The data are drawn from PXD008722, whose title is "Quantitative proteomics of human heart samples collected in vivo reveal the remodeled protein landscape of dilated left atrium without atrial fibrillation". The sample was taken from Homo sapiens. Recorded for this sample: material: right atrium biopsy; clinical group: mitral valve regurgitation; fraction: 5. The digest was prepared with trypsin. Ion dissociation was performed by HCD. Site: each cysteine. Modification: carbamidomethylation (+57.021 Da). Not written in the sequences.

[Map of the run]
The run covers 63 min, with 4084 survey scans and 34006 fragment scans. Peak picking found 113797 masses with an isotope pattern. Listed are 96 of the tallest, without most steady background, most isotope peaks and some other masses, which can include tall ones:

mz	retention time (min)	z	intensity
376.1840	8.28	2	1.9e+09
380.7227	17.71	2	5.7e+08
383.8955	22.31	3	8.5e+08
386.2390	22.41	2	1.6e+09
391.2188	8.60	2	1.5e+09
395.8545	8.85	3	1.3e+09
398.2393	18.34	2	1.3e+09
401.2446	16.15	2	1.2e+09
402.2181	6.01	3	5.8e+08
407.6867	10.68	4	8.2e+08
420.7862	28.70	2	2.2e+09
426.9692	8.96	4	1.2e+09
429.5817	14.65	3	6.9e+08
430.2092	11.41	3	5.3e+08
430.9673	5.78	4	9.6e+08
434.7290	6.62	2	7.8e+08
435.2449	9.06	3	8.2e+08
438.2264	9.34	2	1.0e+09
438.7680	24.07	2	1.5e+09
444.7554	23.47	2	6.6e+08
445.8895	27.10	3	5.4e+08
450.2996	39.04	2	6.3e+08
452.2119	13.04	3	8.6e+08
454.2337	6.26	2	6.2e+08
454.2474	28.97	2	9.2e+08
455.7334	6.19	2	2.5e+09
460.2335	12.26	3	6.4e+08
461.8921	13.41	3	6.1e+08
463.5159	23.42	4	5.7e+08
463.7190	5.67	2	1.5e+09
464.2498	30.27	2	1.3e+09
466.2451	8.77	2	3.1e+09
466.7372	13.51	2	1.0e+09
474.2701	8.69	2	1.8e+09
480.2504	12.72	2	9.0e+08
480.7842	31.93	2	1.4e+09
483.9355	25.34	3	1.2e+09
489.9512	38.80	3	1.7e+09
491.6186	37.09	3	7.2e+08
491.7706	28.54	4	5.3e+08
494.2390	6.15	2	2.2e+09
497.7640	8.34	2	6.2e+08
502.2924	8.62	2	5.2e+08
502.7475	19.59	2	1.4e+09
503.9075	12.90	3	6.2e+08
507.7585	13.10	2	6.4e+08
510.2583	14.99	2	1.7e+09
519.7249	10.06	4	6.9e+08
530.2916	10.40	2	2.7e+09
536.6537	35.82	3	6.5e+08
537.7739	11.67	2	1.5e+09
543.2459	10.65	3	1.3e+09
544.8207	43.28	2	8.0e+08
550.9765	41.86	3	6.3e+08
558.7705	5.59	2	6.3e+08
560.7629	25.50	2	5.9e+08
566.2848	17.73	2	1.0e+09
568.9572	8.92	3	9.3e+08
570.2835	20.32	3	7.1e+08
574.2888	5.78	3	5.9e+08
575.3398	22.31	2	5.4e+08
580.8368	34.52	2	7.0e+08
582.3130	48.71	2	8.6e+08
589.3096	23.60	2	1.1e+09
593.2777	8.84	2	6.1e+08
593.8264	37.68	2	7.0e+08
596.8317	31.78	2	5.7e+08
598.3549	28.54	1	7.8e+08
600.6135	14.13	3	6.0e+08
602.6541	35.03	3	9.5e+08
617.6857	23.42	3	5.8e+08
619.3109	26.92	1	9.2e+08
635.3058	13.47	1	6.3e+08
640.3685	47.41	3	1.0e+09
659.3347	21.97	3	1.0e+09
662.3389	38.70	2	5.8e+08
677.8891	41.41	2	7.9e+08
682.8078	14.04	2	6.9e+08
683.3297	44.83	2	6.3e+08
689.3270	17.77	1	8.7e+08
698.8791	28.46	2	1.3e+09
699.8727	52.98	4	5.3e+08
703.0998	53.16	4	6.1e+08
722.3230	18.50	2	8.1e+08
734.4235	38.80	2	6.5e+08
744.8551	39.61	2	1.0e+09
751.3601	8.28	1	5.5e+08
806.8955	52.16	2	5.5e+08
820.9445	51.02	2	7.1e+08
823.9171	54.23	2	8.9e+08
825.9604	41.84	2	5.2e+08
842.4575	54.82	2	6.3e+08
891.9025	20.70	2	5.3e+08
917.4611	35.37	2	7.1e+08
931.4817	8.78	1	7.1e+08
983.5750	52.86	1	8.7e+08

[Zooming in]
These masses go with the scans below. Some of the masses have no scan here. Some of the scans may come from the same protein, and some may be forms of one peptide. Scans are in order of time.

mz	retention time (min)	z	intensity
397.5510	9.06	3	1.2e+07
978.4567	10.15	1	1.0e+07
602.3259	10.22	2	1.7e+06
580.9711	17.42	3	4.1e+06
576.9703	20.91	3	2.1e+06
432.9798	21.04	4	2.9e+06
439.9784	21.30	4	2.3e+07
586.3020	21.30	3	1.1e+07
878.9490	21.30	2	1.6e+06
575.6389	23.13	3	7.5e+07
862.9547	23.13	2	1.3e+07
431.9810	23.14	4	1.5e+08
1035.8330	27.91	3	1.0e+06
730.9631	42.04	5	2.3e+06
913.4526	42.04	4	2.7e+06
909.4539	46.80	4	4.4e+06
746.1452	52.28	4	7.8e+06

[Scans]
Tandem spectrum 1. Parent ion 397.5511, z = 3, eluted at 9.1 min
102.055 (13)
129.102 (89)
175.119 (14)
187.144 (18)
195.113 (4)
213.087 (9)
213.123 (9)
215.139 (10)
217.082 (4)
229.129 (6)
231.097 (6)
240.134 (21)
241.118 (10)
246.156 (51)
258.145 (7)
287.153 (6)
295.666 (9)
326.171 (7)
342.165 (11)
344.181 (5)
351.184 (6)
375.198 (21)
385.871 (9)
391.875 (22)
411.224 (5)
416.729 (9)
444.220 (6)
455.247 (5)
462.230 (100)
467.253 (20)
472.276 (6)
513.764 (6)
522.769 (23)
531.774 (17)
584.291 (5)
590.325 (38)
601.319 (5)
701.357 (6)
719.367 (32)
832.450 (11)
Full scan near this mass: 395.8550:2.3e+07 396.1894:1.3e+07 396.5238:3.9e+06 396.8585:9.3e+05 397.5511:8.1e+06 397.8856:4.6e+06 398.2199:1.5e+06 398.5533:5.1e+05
Likeliest peptide: EKTLEAEKSR (0.75); or KETLEAEKSR (0.20)
Assignments (top candidate): 175.119 -> y1, 590.325 -> y5, 295.666 -> y5^2+, 719.367 -> y6, 832.450 -> y7, 416.729 -> y7^2+, 467.253 -> y8^2+, 258.145 -> b2, 472.276 -> b4, 601.319 -> b5, 287.153 -> y5-NH3^2+, 701.357 -> y6-H2O, 351.184 -> y6-H2O^2+, 240.134 -> b2-H2O, 241.118 -> b2-NH3, 342.165 -> b3-NH3, 455.247 -> b4-NH3, 584.291 -> b5-NH3, 102.055 -> a1, 391.875 -> parent-NH3^3+, 326.171 -> int(TLE-H2O), 344.181 -> int(TLE)

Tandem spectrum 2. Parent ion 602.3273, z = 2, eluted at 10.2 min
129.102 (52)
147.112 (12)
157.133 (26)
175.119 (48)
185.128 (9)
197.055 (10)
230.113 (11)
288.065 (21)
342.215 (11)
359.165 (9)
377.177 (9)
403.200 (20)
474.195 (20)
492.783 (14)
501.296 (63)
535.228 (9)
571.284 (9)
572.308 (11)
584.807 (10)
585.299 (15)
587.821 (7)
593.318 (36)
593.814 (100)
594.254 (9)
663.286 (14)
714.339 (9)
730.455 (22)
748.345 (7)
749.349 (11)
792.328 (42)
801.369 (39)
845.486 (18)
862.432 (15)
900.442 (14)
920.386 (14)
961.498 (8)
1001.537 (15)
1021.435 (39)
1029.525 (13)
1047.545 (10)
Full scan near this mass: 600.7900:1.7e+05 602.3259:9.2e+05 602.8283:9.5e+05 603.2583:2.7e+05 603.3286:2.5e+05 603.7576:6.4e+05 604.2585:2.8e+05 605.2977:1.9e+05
Likeliest peptide: SDRDKNLSLR (0.90)
Assignments: 175.119 -> y1, 730.455 -> y6, 845.486 -> y7, 501.296 -> y8^2+, 359.165 -> b3, 474.195 -> b4, 1029.525 -> b9, 492.783 -> y8-NH3^2+, 1001.537 -> a9, 593.318 -> parent-H2O^2+, 593.814 -> parent-NH3^2+

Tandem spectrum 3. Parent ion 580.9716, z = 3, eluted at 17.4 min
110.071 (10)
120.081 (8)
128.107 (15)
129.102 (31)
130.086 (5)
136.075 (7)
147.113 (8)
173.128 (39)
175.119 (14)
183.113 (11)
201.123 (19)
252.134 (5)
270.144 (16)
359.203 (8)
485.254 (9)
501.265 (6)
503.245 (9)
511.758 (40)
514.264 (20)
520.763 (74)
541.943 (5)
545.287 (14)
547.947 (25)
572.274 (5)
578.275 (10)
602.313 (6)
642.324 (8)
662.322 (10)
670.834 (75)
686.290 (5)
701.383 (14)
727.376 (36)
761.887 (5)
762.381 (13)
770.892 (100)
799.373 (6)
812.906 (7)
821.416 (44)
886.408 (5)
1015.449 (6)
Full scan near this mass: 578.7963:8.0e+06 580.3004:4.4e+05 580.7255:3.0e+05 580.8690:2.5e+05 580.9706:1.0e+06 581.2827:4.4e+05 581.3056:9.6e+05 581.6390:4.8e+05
Likeliest peptide: VTSLGKDW[Oxidation]HRPCLR (0.70)
Assignments: 175.119 -> y1, 545.287 -> y4, 578.275 -> y8^2+, 642.324 -> y9^2+, 670.834 -> y10^2+, 727.376 -> y11^2+, 485.254 -> y11^3+, 770.892 -> y12^2+, 514.264 -> y12^3+, 821.416 -> y13^2+, 547.947 -> y13^3+, 201.123 -> b2, 701.383 -> b7, 520.763 -> b9^2+, 662.322 -> y10-NH3^2+, 761.887 -> y12-H2O^2+, 762.381 -> y12-NH3^2+, 812.906 -> y13-NH3^2+, 183.113 -> b2-H2O, 270.144 -> b3-H2O, 511.758 -> b9-H2O^2+, 173.128 -> a2, 110.071 -> immonium H

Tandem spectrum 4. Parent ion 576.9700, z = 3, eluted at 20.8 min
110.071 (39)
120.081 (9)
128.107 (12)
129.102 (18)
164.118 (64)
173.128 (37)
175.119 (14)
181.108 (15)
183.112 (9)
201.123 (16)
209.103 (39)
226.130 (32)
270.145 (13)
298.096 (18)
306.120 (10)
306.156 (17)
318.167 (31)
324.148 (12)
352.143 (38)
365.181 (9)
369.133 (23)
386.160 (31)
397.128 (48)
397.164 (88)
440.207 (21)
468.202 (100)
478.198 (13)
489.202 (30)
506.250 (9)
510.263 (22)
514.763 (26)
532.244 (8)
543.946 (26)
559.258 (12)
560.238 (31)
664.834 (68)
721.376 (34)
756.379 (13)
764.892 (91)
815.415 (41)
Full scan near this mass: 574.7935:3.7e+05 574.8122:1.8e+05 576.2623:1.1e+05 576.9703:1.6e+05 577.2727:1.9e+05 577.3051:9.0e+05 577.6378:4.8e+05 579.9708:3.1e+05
Likeliest peptide: VTSLGKDW[Trp->Kynurenin]HRPCLR (0.35)
Assignments: 175.119 -> y1, 664.834 -> y10^2+, 721.376 -> y11^2+, 764.892 -> y12^2+, 510.263 -> y12^3+, 815.415 -> y13^2+, 543.946 -> y13^3+, 201.123 -> b2, 514.763 -> b9^2+, 756.379 -> y12-NH3^2+, 183.112 -> b2-H2O, 270.145 -> b3-H2O, 506.250 -> b9-NH3^2+, 173.128 -> a2, 110.071 -> immonium H

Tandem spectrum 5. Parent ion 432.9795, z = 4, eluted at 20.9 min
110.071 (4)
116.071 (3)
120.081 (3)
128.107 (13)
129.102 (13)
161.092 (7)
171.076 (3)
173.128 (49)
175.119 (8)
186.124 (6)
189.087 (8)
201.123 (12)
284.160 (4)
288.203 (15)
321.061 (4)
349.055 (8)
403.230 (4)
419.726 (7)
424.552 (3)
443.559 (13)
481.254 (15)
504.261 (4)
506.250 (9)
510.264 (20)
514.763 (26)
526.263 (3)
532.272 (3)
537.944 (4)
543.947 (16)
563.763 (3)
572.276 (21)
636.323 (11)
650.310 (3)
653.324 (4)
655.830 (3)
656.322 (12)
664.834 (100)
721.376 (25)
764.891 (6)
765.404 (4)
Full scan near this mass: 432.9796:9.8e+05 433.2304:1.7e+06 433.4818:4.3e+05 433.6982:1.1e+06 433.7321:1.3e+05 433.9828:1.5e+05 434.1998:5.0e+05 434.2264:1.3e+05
Likeliest peptide: VTSLGKDW[Trp->Kynurenin]HRPCLR (0.90)
Assignments: 175.119 -> y1, 288.203 -> y2, 419.726 -> y6^2+, 572.276 -> y8^2+, 636.323 -> y9^2+, 424.552 -> y9^3+, 664.834 -> y10^2+, 443.559 -> y10^3+, 721.376 -> y11^2+, 481.254 -> y11^3+, 764.891 -> y12^2+, 510.264 -> y12^3+, 543.947 -> y13^3+, 201.123 -> b2, 514.763 -> b9^2+, 563.763 -> y8-NH3^2+, 655.830 -> y10-H2O^2+, 656.322 -> y10-NH3^2+, 506.250 -> b9-NH3^2+, 173.128 -> a2, 161.092 -> int(TS-CO), 171.076 -> int(TS-H2O), 186.124 -> int(GK), 189.087 -> int(TS), 110.071 -> immonium H

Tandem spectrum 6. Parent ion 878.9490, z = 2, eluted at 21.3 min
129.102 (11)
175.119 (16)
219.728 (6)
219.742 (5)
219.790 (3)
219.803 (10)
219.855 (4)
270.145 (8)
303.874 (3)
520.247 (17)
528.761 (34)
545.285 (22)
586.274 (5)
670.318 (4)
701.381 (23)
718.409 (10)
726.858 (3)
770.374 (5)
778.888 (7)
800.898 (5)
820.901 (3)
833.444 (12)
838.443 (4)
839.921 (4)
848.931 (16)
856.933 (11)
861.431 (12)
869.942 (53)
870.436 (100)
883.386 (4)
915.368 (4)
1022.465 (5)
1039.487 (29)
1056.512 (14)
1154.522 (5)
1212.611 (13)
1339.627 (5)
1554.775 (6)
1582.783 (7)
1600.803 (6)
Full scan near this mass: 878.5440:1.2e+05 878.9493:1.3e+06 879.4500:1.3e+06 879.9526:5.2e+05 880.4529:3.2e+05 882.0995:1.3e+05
Relative to scan 5, this peptide measures about 27.99 Da heavier. The peaks in common include scan 5's y1. Moved by the same mass, divided by the ion's charge: that scan's b9^2+ to 528.761, y8^2+ to 586.274, y12^2+ to 778.888.
Likeliest peptide: VTSLGKDW[Dioxidation]HRPCLR (0.85)
Assignments: 175.119 -> y1, 545.285 -> y4, 838.443 -> y6, 586.274 -> y8^2+, 778.888 -> y12^2+, 701.381 -> b7, 1056.512 -> b9, 528.761 -> b9^2+, 1212.611 -> b10, 1582.783 -> b13, 1154.522 -> y8-NH3, 1339.627 -> y10-NH3, 670.318 -> y10-NH3^2+, 726.858 -> y11-NH3^2+, 770.374 -> y12-NH3^2+, 820.901 -> y13-NH3^2+, 270.145 -> b3-H2O, 1039.487 -> b9-NH3, 520.247 -> b9-NH3^2+, 1554.775 -> a13, 869.942 -> parent-H2O^2+, 870.436 -> parent-NH3^2+

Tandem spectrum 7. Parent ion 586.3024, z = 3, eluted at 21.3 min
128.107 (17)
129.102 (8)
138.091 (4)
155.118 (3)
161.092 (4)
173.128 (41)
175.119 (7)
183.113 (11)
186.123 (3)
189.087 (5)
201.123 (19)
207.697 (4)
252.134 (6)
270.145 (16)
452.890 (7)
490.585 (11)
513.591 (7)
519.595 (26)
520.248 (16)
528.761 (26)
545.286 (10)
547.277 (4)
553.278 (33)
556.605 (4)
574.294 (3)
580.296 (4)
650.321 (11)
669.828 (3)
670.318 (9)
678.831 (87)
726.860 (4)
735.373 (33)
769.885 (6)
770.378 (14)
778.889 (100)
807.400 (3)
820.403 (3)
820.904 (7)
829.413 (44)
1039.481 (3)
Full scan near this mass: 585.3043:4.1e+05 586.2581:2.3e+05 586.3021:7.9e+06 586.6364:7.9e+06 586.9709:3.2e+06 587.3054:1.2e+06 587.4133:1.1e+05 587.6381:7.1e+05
The same neutral mass as scan 6, at another charge and at about the same time. The peaks in common include that scan's b9^2+, y1, y4 and y12^2+.
Likeliest peptide: VTSLGKDW[Dioxidation]HRPCLR (0.85)
Assignments: 175.119 -> y1, 545.286 -> y4, 650.321 -> y9^2+, 678.831 -> y10^2+, 735.373 -> y11^2+, 490.585 -> y11^3+, 778.889 -> y12^2+, 519.595 -> y12^3+, 829.413 -> y13^2+, 553.278 -> y13^3+, 201.123 -> b2, 528.761 -> b9^2+, 669.828 -> y10-H2O^2+, 670.318 -> y10-NH3^2+, 726.860 -> y11-NH3^2+, 769.885 -> y12-H2O^2+, 770.378 -> y12-NH3^2+, 820.403 -> y13-H2O^2+, 820.904 -> y13-NH3^2+, 183.113 -> b2-H2O, 270.145 -> b3-H2O, 1039.481 -> b9-NH3, 520.248 -> b9-NH3^2+, 173.128 -> a2, 580.296 -> parent-H2O^3+, 161.092 -> int(TS-CO), 186.123 -> int(GK), 189.087 -> int(TS)

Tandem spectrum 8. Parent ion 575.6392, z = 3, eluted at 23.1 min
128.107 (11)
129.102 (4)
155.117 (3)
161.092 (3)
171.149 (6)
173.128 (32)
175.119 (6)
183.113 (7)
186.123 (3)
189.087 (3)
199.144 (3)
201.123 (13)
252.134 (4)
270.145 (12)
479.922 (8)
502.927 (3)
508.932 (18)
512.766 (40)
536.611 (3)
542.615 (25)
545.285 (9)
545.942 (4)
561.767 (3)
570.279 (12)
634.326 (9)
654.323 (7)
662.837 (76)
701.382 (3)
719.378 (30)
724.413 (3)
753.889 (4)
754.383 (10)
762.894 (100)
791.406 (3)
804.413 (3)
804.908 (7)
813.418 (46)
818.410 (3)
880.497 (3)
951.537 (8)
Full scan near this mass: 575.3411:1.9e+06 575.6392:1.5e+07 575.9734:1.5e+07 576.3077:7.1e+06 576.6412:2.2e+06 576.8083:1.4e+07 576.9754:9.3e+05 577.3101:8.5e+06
Compared with scan 5, the neutral mass is about 3.99 Da lighter. Recurring here: scan 5's b2 and y1. Shifted by that mass, divided by the ion's charge: scan 5's b9^2+ to 512.766, y8^2+ to 570.279, y9^2+ to 634.326, y10^2+ to 662.837, y11^2+ to 719.378.
Likeliest peptide: VTSLGKDWHRPCLR (0.99)
Assignments: 175.119 -> y1, 545.285 -> y4, 570.279 -> y8^2+, 634.326 -> y9^2+, 662.837 -> y10^2+, 719.378 -> y11^2+, 479.922 -> y11^3+, 762.894 -> y12^2+, 508.932 -> y12^3+, 813.418 -> y13^2+, 542.615 -> y13^3+, 201.123 -> b2, 701.382 -> b7, 512.766 -> b9^2+, 561.767 -> y8-NH3^2+, 654.323 -> y10-NH3^2+, 753.889 -> y12-H2O^2+, 754.383 -> y12-NH3^2+, 804.413 -> y13-H2O^2+, 804.908 -> y13-NH3^2+, 183.113 -> b2-H2O, 270.145 -> b3-H2O, 173.128 -> a2, 161.092 -> int(TS-CO), 186.123 -> int(GK), 189.087 -> int(TS)

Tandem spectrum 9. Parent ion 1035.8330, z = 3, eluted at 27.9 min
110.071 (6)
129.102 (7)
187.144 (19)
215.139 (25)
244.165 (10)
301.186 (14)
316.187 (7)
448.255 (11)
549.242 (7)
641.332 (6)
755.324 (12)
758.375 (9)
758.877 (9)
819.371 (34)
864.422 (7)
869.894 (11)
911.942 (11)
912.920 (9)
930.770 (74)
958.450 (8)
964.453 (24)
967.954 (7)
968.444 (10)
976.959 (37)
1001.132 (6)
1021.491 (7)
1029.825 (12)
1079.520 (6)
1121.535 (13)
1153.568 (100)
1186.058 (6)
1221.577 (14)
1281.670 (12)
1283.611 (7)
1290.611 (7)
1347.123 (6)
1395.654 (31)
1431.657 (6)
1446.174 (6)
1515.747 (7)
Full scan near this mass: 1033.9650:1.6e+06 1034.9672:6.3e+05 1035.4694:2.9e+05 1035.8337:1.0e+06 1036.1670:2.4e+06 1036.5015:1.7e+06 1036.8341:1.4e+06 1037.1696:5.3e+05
Likeliest peptide: TLTPGGHAEHD[Dehydrated]GKPFCHKPCYATLFGPK (0.35)
Assignments: 244.165 -> y2, 301.186 -> y3, 448.255 -> y4, 1153.568 -> y10, 1281.670 -> y11, 641.332 -> y11^2+, 911.942 -> y15^2+, 1121.535 -> y19^2+, 1186.058 -> y20^2+, 1221.577 -> y21^2+, 1347.123 -> y24^2+, 1395.654 -> y25^2+, 930.770 -> y25^3+, 1446.174 -> y26^2+, 964.453 -> y26^3+, 215.139 -> b2, 316.187 -> b3, 864.422 -> b9, 1283.611 -> b13, 912.920 -> b17^2+, 976.959 -> b18^2+, 1431.657 -> b26^2+, 129.102 -> y1-H2O, 967.954 -> b18-H2O^2+, 968.444 -> b18-NH3^2+, 187.144 -> a2, 1029.825 -> parent-H2O^3+, 549.242 -> int(PGGHAE), 110.071 -> immonium H

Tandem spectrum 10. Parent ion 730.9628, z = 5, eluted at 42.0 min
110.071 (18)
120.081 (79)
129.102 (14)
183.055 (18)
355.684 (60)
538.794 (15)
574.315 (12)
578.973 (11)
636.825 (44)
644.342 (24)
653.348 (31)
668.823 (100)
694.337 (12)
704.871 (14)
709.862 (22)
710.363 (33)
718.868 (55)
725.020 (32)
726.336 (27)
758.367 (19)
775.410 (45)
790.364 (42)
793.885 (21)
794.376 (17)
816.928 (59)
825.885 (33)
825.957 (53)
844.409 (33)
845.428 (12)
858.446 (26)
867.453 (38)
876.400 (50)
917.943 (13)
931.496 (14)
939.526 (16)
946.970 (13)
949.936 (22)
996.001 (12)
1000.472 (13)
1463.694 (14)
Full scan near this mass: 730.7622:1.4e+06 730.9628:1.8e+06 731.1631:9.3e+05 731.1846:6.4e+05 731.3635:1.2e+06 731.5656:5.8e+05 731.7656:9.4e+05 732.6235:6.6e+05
Likeliest peptide: IIRQEEGLHAGTMLTTFTAQDPDRYM[Oxidation]QQNIR isolated at M+1 (0.90)
Assignments: 668.823 -> y10^2+, 726.336 -> y11^2+, 790.364 -> y12^2+, 825.885 -> y13^2+, 876.400 -> y14^2+, 949.936 -> y15^2+, 1000.472 -> y16^2+, 939.526 -> b8, 538.794 -> b9^2+, 574.315 -> b10^2+, 653.348 -> b12^2+, 718.868 -> b13^2+, 775.410 -> b14^2+, 636.825 -> y10-CH4SO^2+, 694.337 -> y11-CH4SO^2+, 758.367 -> y12-CH4SO^2+, 793.885 -> y13-CH4SO^2+, 844.409 -> y14-CH4SO^2+, 917.943 -> y15-CH4SO^2+, 644.342 -> b12-H2O^2+, 709.862 -> b13-H2O^2+, 710.363 -> b13-NH3^2+, 816.928 -> b15-H2O^2+, 867.453 -> b16-H2O^2+, 110.071 -> immonium H, 120.081 -> immonium F

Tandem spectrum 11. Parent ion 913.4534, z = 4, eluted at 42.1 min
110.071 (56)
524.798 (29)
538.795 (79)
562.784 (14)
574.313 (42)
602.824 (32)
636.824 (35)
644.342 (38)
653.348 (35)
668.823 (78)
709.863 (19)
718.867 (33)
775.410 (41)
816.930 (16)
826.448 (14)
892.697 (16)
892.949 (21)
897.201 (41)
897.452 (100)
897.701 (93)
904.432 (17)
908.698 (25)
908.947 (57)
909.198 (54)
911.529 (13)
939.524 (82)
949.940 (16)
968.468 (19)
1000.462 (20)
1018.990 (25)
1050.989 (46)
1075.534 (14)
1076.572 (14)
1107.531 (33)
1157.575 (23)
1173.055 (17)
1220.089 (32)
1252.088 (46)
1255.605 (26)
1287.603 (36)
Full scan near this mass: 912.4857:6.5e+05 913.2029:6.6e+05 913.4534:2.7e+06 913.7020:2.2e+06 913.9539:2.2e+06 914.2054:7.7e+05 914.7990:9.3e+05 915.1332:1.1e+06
Likeliest peptide: IIRQEEGLHAGTMLTTFTAQDPDRYM[Oxidation]QQNIR isolated at M+1 (0.90)
Assignments: 968.468 -> y7, 562.784 -> y8^2+, 668.823 -> y10^2+, 949.940 -> y15^2+, 1000.462 -> y16^2+, 1050.989 -> y17^2+, 1107.531 -> y18^2+, 1173.055 -> y19^2+, 1252.088 -> y21^2+, 1287.603 -> y22^2+, 904.432 -> y23^3+, 826.448 -> b7, 939.524 -> b8, 538.795 -> b9^2+, 574.313 -> b10^2+, 602.824 -> b11^2+, 653.348 -> b12^2+, 718.867 -> b13^2+, 775.410 -> b14^2+, 1157.575 -> b21^2+, 636.824 -> y10-CH4SO^2+, 1018.990 -> y17-CH4SO^2+, 1075.534 -> y18-CH4SO^2+, 1220.089 -> y21-CH4SO^2+, 1255.605 -> y22-CH4SO^2+, 644.342 -> b12-H2O^2+, 709.863 -> b13-H2O^2+, 816.930 -> b15-H2O^2+, 911.529 -> a8, 897.201 -> parent-CH4SO^4+, 908.698 -> parent-H2O^4+, 908.947 -> parent-NH3^4+, 110.071 -> immonium H, 897.452 -> parent-CH4SO^4+ isotope, 897.701 -> parent-CH4SO^4+ 2nd isotope, 909.198 -> parent-NH3^4+ isotope

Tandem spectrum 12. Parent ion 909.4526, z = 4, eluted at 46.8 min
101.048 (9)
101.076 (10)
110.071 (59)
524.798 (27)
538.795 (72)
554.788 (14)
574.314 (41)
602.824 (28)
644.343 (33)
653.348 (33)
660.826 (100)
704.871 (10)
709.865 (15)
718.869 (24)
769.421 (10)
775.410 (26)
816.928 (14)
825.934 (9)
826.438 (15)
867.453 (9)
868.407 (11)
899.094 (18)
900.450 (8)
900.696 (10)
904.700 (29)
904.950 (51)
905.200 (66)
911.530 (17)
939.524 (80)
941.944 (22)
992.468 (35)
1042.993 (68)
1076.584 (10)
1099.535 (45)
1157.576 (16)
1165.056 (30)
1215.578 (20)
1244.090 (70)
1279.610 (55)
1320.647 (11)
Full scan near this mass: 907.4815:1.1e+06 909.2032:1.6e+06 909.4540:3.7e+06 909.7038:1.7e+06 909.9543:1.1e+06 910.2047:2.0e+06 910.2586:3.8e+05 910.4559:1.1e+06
Likeliest peptide: IIRQEEGLHAGTMLTTFTAQDPDRYMQQNIR isolated at M+1 (0.90)
Assignments: 554.788 -> y8^2+, 1320.647 -> y10, 660.826 -> y10^2+, 868.407 -> y14^2+, 941.944 -> y15^2+, 992.468 -> y16^2+, 1042.993 -> y17^2+, 1099.535 -> y18^2+, 1165.056 -> y19^2+, 1215.578 -> y20^2+, 1244.090 -> y21^2+, 1279.610 -> y22^2+, 899.094 -> y23^3+, 769.421 -> b6, 826.438 -> b7, 939.524 -> b8, 1076.584 -> b9, 538.795 -> b9^2+, 574.314 -> b10^2+, 602.824 -> b11^2+, 653.348 -> b12^2+, 718.869 -> b13^2+, 775.410 -> b14^2+, 825.934 -> b15^2+, 1157.576 -> b21^2+, 644.343 -> b12-H2O^2+, 709.865 -> b13-H2O^2+, 816.928 -> b15-H2O^2+, 867.453 -> b16-H2O^2+, 911.530 -> a8, 904.700 -> parent-H2O^4+, 904.950 -> parent-NH3^4+, 110.071 -> immonium H, 905.200 -> parent-NH3^4+ isotope

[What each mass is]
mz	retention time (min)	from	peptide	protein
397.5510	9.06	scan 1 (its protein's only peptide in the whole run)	EKTLEAEKSR (uncertain)	CGNL1, if the peptide is right (rests on one peptide)
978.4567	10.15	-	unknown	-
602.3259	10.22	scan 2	SDRDKNLSLR	CDH2
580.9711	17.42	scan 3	VTSLGKDW[Oxidation]HRPCLR (uncertain)	CRIP2, if the peptide is right
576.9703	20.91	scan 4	VTSLGKDW[Trp->Kynurenin]HRPCLR (only a guess)	CRIP2, if the peptide is right
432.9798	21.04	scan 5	VTSLGKDW[Trp->Kynurenin]HRPCLR	CRIP2
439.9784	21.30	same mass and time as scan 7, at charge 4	VTSLGKDW[Dioxidation]HRPCLR	CRIP2
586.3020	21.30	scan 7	VTSLGKDW[Dioxidation]HRPCLR	CRIP2
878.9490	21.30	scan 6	VTSLGKDW[Dioxidation]HRPCLR	CRIP2
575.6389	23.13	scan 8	VTSLGKDWHRPCLR	CRIP2
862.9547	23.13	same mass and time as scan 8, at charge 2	VTSLGKDWHRPCLR	CRIP2
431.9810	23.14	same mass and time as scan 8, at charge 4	VTSLGKDWHRPCLR	CRIP2
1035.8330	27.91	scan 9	TLTPGGHAEHD[Dehydrated]GKPFCHKPCYATLFGPK (only a guess)	CRIP2, if the peptide is right
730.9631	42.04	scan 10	IIRQEEGLHAGTMLTTFTAQDPDRYM[Oxidation]QQNIR isolated at M+1	CDH2
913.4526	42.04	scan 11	IIRQEEGLHAGTMLTTFTAQDPDRYM[Oxidation]QQNIR isolated at M+1	CDH2
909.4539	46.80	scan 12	IIRQEEGLHAGTMLTTFTAQDPDRYMQQNIR isolated at M+1	CDH2
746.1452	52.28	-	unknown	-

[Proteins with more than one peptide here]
- Scans 2, 10, 11 and 12: 2 peptides of Cadherin-2 (CDH2, P19022). These scans cover residues 185-194 and 503-533 of its 906 residues.